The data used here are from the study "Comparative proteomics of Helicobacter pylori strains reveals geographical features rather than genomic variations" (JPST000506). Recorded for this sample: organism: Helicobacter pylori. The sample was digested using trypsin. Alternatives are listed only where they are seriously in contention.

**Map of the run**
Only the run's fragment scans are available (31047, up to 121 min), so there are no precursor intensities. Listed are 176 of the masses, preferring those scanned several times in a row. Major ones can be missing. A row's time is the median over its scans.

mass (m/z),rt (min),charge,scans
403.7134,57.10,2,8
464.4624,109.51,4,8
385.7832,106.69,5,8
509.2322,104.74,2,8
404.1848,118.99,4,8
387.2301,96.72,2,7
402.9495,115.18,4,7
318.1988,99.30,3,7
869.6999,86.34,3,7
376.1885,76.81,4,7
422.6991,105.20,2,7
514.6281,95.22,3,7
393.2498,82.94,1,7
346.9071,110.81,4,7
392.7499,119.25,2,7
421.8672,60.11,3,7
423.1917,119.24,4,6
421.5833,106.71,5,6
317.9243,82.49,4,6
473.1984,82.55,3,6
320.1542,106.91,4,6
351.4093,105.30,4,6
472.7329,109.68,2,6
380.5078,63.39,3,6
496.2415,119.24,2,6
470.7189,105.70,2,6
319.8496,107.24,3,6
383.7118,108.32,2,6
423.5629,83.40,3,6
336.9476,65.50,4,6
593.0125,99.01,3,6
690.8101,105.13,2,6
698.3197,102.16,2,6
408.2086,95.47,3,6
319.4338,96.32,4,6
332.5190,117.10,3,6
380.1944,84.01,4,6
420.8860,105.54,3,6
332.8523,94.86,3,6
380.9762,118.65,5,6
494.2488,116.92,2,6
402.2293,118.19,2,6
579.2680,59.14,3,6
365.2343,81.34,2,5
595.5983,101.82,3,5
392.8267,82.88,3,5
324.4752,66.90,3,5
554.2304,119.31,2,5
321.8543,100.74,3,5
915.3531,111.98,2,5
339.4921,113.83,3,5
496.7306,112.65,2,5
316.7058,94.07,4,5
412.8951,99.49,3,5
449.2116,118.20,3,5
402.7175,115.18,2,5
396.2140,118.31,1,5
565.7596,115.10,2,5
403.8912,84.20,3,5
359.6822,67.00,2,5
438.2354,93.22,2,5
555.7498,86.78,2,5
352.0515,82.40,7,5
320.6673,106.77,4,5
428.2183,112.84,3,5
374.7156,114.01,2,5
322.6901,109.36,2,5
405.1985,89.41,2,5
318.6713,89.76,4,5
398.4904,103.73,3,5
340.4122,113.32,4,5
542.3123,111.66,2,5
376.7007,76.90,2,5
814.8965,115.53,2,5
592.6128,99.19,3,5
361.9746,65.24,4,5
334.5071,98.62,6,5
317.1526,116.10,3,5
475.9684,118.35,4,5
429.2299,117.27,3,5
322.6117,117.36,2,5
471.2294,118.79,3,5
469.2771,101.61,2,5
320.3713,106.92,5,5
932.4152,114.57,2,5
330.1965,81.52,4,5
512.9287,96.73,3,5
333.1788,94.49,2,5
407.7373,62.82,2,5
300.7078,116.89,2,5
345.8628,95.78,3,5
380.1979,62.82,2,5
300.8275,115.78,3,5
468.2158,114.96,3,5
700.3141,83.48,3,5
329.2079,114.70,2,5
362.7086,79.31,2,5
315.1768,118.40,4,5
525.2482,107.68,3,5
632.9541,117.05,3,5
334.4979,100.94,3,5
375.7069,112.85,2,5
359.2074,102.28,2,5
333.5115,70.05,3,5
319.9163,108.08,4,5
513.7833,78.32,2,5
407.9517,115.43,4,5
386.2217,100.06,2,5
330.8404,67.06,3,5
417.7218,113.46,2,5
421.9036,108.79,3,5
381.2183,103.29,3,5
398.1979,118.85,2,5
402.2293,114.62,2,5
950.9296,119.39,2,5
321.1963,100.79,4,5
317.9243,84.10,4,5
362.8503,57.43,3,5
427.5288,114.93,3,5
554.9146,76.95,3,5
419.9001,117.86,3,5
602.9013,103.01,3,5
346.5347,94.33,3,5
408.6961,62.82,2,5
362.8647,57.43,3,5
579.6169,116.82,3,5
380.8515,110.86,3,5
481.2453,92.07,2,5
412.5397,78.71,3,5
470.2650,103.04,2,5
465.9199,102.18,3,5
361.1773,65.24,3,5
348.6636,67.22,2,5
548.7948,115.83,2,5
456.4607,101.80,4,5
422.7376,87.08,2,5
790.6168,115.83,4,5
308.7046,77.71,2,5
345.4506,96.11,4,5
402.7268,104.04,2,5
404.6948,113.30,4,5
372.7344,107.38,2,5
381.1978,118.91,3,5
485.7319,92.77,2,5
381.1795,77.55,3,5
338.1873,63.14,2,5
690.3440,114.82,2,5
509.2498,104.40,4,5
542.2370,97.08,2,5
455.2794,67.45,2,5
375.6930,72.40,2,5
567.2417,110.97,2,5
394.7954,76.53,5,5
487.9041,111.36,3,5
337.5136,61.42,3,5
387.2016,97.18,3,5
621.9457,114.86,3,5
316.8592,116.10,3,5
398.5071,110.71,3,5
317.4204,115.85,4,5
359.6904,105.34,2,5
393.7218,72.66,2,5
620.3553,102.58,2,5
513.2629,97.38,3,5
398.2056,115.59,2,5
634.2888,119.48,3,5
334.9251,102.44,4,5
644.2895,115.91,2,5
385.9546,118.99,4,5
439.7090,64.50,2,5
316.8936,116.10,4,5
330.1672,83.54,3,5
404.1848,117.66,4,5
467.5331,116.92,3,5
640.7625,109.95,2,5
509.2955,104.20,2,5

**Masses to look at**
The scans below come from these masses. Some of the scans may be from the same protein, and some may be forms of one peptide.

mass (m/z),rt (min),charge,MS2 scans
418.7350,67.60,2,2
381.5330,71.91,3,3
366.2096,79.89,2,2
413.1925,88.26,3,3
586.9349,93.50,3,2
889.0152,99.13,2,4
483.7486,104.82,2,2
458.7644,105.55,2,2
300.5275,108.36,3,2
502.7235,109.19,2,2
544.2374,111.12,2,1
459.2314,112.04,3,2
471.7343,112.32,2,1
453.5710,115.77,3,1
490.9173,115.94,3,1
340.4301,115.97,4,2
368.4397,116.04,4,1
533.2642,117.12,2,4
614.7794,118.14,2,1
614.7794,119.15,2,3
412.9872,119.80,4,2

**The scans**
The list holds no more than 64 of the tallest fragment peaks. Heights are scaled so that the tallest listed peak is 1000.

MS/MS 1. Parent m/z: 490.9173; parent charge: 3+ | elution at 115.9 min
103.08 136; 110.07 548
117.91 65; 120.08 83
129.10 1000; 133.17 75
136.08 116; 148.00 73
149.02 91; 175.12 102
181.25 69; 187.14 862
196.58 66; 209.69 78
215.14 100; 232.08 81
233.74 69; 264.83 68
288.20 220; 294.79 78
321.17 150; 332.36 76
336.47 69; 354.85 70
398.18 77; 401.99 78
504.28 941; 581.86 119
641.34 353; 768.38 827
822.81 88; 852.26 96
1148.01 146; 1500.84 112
Top candidate: KMQEAEIHSEIR
Assignment confidence: 0.90
Could also be: none
Assigned peaks:
- 175.12: y1
- 288.20: y2
- 504.28: y4
- 641.34: y5
- 321.17: y5++
- 110.07: imm. H

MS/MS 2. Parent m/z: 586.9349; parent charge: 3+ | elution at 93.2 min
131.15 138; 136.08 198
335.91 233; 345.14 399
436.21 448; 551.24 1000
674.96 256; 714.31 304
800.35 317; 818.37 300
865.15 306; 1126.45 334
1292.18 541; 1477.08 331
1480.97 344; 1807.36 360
Top candidate: KGTNQDSSINYDSSSR
Assignment confidence: 0.90
Could also be: none
Assigned peaks:
- 436.21: y4
- 551.24: y5
- 714.31: y6
- 818.37: b8
- 800.35: b8-H2O
- 136.08: imm. Y

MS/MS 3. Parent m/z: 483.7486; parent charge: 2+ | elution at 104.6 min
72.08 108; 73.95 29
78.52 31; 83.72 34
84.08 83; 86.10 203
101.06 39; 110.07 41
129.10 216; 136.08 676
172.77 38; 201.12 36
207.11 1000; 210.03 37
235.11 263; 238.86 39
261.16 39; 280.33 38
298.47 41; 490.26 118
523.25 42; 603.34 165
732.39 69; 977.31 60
Top candidate: AYELTQNK
Assignment confidence: 0.99
Could also be: none
Assigned peaks:
- 261.16: y2
- 490.26: y4
- 603.34: y5
- 732.39: y6
- 235.11: b2
- 129.10: y1-H2O
- 207.11: a2
- 84.08: imm. K-NH3
- 86.10: imm. L/I
- 136.08: imm. Y

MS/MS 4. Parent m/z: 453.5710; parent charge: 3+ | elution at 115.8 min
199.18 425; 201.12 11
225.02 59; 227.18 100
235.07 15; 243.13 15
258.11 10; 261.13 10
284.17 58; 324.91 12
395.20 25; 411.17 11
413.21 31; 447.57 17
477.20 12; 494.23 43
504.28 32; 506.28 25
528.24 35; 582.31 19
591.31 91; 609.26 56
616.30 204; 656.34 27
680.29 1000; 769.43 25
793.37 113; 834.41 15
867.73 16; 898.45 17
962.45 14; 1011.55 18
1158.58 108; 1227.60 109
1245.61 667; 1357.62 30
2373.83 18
Top candidate: LSM[Oxidation]LEIKDEHK
Assignment confidence: 0.99
Could also be: none
Assigned peaks:
- 284.17: y2
- 413.21: y3
- 528.24: y4
- 656.34: y5
- 769.43: y6
- 898.45: y7
- 1011.55: y8
- 506.28: y8++
- 1158.58: y9
- 1245.61: y10
- 201.12: b2
- 395.20: y3-H2O
- 1227.60: y10-H2O
- 447.57: precursor-H2O+++
- 477.20: internal-SM[Oxidation]LE

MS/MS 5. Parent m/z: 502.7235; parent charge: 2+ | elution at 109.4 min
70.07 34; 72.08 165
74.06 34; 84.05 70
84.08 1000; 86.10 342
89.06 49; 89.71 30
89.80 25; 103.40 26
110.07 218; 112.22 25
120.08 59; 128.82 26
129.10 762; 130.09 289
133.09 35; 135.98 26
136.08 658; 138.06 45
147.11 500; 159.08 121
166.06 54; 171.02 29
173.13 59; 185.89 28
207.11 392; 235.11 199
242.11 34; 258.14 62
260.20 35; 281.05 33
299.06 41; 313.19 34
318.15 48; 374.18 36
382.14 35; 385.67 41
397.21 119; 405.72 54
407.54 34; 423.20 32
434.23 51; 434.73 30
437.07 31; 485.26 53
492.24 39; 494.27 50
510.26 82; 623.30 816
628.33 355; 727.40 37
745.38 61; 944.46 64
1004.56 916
Top candidate: YAM[Oxidation]PESYK
Assignment confidence: 0.95
Could also be: none
Assigned peaks:
- 147.11: y1
- 397.21: y3
- 623.30: y5
- 385.67: y6++
- 235.11: b2
- 382.14: b3
- 129.10: y1-H2O
- 130.09: y1-NH3
- 318.15: b3-CH4SO
- 207.11: a2
- 70.07: imm. P
- 84.05: imm. E-H2O
- 84.08: imm. K-NH3
- 136.08: imm. Y

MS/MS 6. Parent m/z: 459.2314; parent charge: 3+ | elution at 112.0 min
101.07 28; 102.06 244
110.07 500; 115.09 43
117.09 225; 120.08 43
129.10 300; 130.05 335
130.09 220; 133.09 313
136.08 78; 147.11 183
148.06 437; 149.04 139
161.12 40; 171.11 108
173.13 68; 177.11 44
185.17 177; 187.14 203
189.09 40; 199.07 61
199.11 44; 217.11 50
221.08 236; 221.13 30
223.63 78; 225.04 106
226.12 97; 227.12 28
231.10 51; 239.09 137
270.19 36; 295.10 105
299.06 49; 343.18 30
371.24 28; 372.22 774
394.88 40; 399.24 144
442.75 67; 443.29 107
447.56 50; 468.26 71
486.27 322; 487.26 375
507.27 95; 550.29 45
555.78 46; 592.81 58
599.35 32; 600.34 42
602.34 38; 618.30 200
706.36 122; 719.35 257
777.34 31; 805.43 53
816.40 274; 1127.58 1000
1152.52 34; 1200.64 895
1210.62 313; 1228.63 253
Top candidate: RLESLERENTE
Assignment confidence: 0.99
Could also be: none
Assigned peaks:
- 148.06: y1
- 777.34: y6
- 270.19: b2
- 399.24: b3
- 486.27: b4
- 599.35: b5
- 442.75: b7++
- 507.27: b8++
- 1127.58: b9
- 1228.63: b10
- 130.05: y1-H2O
- 231.10: y2-H2O
- 468.26: b4-H2O
- 555.78: b9-NH3++
- 1210.62: b10-H2O
- 371.24: a3
- 1200.64: a10
- 102.06: imm. E

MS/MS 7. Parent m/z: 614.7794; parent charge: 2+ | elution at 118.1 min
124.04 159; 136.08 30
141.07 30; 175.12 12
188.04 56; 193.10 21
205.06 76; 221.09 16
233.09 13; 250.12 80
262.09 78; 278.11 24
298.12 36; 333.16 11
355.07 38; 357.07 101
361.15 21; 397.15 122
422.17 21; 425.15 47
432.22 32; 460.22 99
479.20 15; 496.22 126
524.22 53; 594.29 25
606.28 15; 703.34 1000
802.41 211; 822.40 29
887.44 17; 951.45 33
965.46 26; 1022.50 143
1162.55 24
Top candidate: NYEEVSGM[Oxidation]GVK
Assignment confidence: 0.90
Could also be: none
Assigned peaks:
- 594.29: y6
- 822.40: y8
- 951.45: y9
- 278.11: b2
- 432.22: y4-H2O
- 250.12: a2
- 136.08: imm. Y
Further peaks fit a co-eluting peptide: GM[Oxidation]GYVPSENTR (2+), giving y1 175.12, b2 205.06, b3 262.09, b5 524.22, y5 606.28, y6 703.34, y7 802.41, y8 965.46, y9 1022.50

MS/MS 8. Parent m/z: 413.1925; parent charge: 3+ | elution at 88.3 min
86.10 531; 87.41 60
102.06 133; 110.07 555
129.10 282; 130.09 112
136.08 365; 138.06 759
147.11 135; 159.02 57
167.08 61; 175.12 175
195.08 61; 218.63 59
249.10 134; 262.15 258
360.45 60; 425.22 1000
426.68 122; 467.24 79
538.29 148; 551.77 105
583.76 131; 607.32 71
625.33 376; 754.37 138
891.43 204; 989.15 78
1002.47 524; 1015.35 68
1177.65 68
Top candidate: AM[Oxidation]QHESLYSR
Assignment confidence: 0.99
Could also be: none
Assigned peaks:
- 175.12: y1
- 262.15: y2
- 425.22: y3
- 538.29: y4
- 625.33: y5
- 754.37: y6
- 891.43: y7
- 583.76: y9++
- 607.32: y5-H2O
- 1002.47: y8-NH3
- 551.77: y9-CH4SO++
- 86.10: imm. L/I
- 102.06: imm. E
- 110.07: imm. H
- 136.08: imm. Y

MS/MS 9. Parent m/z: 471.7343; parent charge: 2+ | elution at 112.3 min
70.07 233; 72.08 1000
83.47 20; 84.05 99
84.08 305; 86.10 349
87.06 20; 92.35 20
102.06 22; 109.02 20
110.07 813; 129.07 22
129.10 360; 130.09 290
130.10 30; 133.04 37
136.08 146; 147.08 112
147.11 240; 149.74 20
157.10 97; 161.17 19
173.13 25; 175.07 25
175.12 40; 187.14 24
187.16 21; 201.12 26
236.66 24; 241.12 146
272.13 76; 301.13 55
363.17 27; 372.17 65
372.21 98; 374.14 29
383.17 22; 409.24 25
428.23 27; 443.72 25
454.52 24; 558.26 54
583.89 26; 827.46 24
Top candidate: unknown

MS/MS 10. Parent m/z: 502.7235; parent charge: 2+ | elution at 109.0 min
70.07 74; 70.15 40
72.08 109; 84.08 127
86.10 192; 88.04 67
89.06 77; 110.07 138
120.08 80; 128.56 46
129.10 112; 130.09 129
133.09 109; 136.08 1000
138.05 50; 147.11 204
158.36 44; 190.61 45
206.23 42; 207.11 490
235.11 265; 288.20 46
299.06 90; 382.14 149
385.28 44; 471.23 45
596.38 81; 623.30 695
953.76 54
The same precursor as scan 5 and at about the same time. The peaks in common include that scan's b2, b3, y1 and y5.
Top candidate: YAM[Oxidation]PESYK
Assignment confidence: 0.90
Could also be: none
Assigned peaks:
- 147.11: y1
- 623.30: y5
- 235.11: b2
- 382.14: b3
- 129.10: y1-H2O
- 130.09: y1-NH3
- 207.11: a2
- 70.07: imm. P
- 84.08: imm. K-NH3
- 136.08: imm. Y

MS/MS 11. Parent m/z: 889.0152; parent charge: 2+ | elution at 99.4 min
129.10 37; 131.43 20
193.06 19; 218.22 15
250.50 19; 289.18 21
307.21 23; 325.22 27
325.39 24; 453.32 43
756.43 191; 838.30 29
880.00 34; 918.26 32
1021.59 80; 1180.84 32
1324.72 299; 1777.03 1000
Top candidate: KPVKPVKEDPQELAAK
Assignment confidence: 0.90
Could also be: none
Assigned peaks:
- 289.18: y3
- 756.43: y7
- 1324.72: y12
- 325.22: b3
- 453.32: b4
- 1021.59: b9
- 129.10: y1-H2O
- 307.21: b3-H2O
- 880.00: precursor-H2O++
- 1777.03: precursor

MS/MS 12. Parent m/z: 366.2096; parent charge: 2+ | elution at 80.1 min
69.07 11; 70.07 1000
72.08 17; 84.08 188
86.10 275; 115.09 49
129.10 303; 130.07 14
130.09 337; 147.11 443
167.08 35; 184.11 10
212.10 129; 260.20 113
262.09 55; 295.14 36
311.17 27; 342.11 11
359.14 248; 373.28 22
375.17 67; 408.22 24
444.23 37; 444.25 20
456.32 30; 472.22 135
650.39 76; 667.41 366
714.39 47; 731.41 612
Top candidate: SVGMPLK
Assignment confidence: 0.85
Could also be: none
Assigned peaks:
- 147.11: y1
- 260.20: y2
- 375.17: b4
- 472.22: b5
- 129.10: y1-H2O
- 130.09: y1-NH3
- 444.23: a5
- 731.41: precursor
- 70.07: imm. P
- 72.08: imm. V
- 84.08: imm. K-NH3
- 86.10: imm. L/I

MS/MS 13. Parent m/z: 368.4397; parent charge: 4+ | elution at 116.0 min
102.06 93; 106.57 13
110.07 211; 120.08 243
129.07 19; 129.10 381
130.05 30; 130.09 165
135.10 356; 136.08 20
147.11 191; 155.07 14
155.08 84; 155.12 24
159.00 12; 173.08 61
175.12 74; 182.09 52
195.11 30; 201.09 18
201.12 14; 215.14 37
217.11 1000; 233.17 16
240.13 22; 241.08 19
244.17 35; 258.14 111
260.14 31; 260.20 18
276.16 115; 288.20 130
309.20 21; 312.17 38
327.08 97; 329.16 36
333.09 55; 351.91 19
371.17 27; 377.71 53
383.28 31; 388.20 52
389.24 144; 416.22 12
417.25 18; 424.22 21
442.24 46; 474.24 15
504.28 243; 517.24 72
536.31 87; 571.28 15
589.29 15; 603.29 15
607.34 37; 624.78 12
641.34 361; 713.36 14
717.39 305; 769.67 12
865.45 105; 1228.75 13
The same neutral mass as scan 1, at another charge and at about the same time. The peaks in common include scan 1's y1, y2, y4 and y5.
Top candidate: KMQEAEIHSEIR
Assignment confidence: 0.99
Could also be: none
Assigned peaks:
- 175.12: y1
- 288.20: y2
- 417.25: y3
- 504.28: y4
- 641.34: y5
- 377.71: y6++
- 442.24: y7++
- 260.14: b2
- 388.20: b3
- 517.24: b4
- 312.17: y5-H2O++
- 865.45: y7-H2O
- 371.17: b3-NH3
- 102.06: imm. E
- 110.07: imm. H

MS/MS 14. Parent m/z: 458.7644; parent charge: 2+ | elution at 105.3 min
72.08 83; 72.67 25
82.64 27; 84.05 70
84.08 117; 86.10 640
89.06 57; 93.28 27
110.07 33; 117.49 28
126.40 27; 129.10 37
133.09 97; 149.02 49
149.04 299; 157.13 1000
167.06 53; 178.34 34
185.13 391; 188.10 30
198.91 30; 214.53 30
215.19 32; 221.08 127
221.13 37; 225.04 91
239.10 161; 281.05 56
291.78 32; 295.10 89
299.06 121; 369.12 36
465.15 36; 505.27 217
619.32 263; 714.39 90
Top candidate: AILNTTQR
Assignment confidence: 0.90
Could also be: none
Assigned peaks:
- 505.27: y4
- 619.32: y5
- 185.13: b2
- 714.39: y6-H2O
- 157.13: a2
- 84.05: imm. Q-NH3
- 86.10: imm. L/I

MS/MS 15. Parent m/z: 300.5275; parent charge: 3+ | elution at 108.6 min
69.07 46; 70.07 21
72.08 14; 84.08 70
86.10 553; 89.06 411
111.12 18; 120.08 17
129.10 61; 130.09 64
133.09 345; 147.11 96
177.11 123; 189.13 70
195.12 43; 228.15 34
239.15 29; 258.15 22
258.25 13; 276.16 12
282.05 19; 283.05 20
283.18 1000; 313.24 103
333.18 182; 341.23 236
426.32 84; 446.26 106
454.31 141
Top candidate: RAIIIGEK
Assignment confidence: 0.99
Could also be: none
Assigned peaks:
- 147.11: y1
- 276.16: y2
- 333.18: y3
- 446.26: y4
- 228.15: b2
- 341.23: b3
- 454.31: b4
- 129.10: y1-H2O
- 130.09: y1-NH3
- 258.15: y2-H2O
- 313.24: a3
- 426.32: a4
- 84.08: imm. K-NH3
- 86.10: imm. L/I

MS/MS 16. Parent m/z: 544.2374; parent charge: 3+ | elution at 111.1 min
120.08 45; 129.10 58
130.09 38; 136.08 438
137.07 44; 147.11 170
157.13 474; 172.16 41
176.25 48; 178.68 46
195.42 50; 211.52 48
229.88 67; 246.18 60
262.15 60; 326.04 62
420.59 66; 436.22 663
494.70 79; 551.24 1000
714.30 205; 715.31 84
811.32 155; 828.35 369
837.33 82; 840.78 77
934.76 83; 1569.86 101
Top candidate: GTNQDSSINYDSSSR
Assignment confidence: 0.90
Could also be: none
Assigned peaks:
- 262.15: y2
- 436.22: y4
- 551.24: y5
- 828.35: y7
- 811.32: y7-NH3
- 136.08: imm. Y

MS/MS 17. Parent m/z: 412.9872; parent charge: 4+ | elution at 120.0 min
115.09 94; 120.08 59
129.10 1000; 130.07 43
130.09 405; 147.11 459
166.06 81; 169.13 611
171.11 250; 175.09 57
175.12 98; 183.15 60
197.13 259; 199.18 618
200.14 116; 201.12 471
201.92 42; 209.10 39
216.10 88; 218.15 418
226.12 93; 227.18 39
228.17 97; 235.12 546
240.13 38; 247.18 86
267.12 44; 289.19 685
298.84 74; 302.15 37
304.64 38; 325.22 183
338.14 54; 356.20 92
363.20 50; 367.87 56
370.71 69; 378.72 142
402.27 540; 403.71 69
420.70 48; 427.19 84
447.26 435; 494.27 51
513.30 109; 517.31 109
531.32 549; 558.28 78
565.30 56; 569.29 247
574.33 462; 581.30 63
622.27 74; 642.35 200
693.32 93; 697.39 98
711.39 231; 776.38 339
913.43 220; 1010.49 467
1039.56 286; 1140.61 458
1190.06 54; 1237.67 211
Against scan 11, the neutral mass is about 128.10 Da lighter. Shared peaks include scan 11's y3. Moved by the same mass: scan 11's b3 to 197.13 (b2 here), b4 to 325.22 (b3 here).
Top candidate: PVKPVKEDPQELAAK
Assignment confidence: 0.99
Could also be: none
Assigned peaks:
- 147.11: y1
- 218.15: y2
- 289.19: y3
- 402.27: y4
- 531.32: y5
- 378.72: y7++
- 197.13: b2
- 325.22: b3
- 447.26: b8++
- 129.10: y1-H2O
- 130.09: y1-NH3
- 200.14: y2-H2O
- 201.12: y2-NH3
- 513.30: y5-H2O
- 642.35: y6-NH3
- 169.13: a2
- 226.12: internal-PQ
- 228.17: internal-VK
- 569.29: internal-PVKED

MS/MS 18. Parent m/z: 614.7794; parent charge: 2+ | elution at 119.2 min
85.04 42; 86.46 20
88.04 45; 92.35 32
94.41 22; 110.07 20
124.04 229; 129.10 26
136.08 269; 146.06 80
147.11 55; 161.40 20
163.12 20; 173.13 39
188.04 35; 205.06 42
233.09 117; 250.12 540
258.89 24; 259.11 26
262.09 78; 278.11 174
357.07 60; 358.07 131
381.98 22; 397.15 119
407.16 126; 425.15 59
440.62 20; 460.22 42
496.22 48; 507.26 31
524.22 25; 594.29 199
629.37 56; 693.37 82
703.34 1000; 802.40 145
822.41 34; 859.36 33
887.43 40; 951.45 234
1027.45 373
The same precursor as scan 7. Recurring here: scan 7's b2, y6, y8 and y9.
Top candidate: NYEEVSGM[Oxidation]GVK
Assignment confidence: 0.99
Could also be: none
Assigned peaks:
- 147.11: y1
- 507.26: y5
- 594.29: y6
- 693.37: y7
- 822.41: y8
- 951.45: y9
- 278.11: b2
- 407.16: b3
- 129.10: y1-H2O
- 250.12: a2
- 136.08: imm. Y
Further peaks fit a co-eluting peptide: GM[Oxidation]GYVPSENTR (2+), giving b2 205.06, b3 262.09, b5 524.22, y6 703.34, y7 802.40

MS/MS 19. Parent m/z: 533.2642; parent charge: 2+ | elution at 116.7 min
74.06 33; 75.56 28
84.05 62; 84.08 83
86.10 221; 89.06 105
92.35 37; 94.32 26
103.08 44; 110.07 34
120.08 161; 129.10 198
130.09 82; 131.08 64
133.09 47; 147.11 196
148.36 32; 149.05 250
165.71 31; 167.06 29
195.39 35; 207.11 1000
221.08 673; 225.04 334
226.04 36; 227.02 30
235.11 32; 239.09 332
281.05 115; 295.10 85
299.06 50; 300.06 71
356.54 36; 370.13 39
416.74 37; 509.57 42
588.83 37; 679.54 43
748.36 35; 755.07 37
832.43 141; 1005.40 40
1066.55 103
Top candidate: not identified

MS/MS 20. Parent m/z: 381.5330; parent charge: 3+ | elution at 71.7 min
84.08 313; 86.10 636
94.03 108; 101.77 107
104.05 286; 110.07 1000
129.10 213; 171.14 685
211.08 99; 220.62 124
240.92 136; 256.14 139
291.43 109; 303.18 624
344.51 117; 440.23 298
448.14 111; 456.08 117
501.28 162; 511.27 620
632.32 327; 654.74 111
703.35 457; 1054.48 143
Top candidate: RGSISMAHAGR
Assignment confidence: 0.45
Could also be: RGSLSMAHAGR, probability 0.45
The sequence fits with Ile and with Leu.
Assigned peaks for the leading candidate:
- 303.18: y3
- 440.23: y4
- 220.62: y4++
- 511.27: y5
- 256.14: y5++
- 501.28: b5
- 632.32: b6
- 703.35: b7
- 86.10: imm. L/I
- 104.05: imm. M
- 110.07: imm. H

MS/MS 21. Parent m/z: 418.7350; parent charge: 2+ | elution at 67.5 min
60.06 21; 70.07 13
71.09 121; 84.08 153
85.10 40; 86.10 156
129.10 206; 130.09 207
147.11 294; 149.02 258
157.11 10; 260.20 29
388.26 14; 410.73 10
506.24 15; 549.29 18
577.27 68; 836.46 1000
Top candidate: RYEGALK
Assignment confidence: 0.99
Could also be: none
Assigned peaks:
- 147.11: y1
- 260.20: y2
- 388.26: y4
- 506.24: b4
- 577.27: b5
- 129.10: y1-H2O
- 130.09: y1-NH3
- 836.46: precursor
- 84.08: imm. K-NH3
- 86.10: imm. L/I

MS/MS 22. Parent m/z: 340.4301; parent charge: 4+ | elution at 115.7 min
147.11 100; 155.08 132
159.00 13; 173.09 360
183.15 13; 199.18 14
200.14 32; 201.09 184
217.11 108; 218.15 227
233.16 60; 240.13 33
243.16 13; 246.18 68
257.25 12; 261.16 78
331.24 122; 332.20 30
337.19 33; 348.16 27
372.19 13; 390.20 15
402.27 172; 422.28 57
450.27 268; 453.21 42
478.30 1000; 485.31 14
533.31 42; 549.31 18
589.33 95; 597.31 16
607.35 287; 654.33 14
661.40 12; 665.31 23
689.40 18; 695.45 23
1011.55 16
Top candidate: LSM[Oxidation]LEIKDEHK
Assignment confidence: 0.45
Could also be: NKVDFM[Oxidation]EFLAK selected as M+1, probability 0.10
More than one peptide fits the precursor and some of the fragments.
Assigned peaks for the leading candidate:
- 147.11: y1
- 1011.55: y8
- 348.16: b3

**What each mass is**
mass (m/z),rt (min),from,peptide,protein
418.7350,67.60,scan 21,RYEGALK,vdlD
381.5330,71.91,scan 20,RGSISMAHAGR (I or L uncertain),Peptidyl-prolyl cis-trans isomerase (A0A221J901)
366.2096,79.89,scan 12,SVGMPLK,a variant or close relative of ureF
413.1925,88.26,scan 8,AM[Oxidation]QHESLYSR,ureF
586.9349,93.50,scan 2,KGTNQDSSINYDSSSR,a variant or close relative of CopG family transcriptional regulator (A0AB37V0A3)
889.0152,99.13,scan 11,KPVKPVKEDPQELAAK,PDZ domain-containing protein (A0A7K1NZ75)
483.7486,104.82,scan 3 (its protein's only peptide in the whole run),AYELTQNK,Lytic transglycosylase domain-containing protein (A0A7K1P222) (rests on one peptide)
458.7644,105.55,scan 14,AILNTTQR,leuS
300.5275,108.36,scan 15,RAIIIGEK,PDZ domain-containing protein (A0A7K1NZ75)
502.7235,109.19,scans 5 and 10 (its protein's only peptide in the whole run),YAM[Oxidation]PESYK,thyX (rests on one peptide)
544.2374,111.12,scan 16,GTNQDSSINYDSSSR,a variant or close relative of CopG family transcriptional regulator (A0AB37V0A3)
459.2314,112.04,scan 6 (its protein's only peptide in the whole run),RLESLERENTE,Campylobacter invasion antigen D C-terminal domain-containing protein (A0A3N5DHG6) (rests on one peptide)
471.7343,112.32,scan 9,not assigned,-
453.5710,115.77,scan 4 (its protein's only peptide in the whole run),LSM[Oxidation]LEIKDEHK,gatC (rests on one peptide)
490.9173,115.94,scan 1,KMQEAEIHSEIR,Uncharacterized protein (A0A1A9H9A7)
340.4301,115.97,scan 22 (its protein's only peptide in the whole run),LSM[Oxidation]LEIKDEHK (only a guess),"gatC, if the peptide is right (rests on one peptide)"
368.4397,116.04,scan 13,KMQEAEIHSEIR,Uncharacterized protein (A0A1A9H9A7)
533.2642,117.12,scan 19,not assigned,-
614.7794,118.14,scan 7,NYEEVSGM[Oxidation]GVK,"Cadmium, zinc and cobalt-transporting ATPase (A0AAX0RJL9)"
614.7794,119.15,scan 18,NYEEVSGM[Oxidation]GVK,"Cadmium, zinc and cobalt-transporting ATPase (A0AAX0RJL9)"
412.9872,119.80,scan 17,PVKPVKEDPQELAAK,PDZ domain-containing protein (A0A7K1NZ75)

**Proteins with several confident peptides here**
- Scans 2 and 16: 2 peptides of CopG family transcriptional regulator (EC547_02820, A0AB37V0A3) or of its close relatives.
- Scans 8 and 12: 2 peptides of Urease accessory protein UreF (ureF, A0ABD6QUR5) or of its close relatives.
- Scans 11, 15 and 17: 3 peptides of PDZ domain-containing protein (F7218_02155, A0A7K1NZ75). These scans cover residues 32-47 and 319-326 of its 459 residues.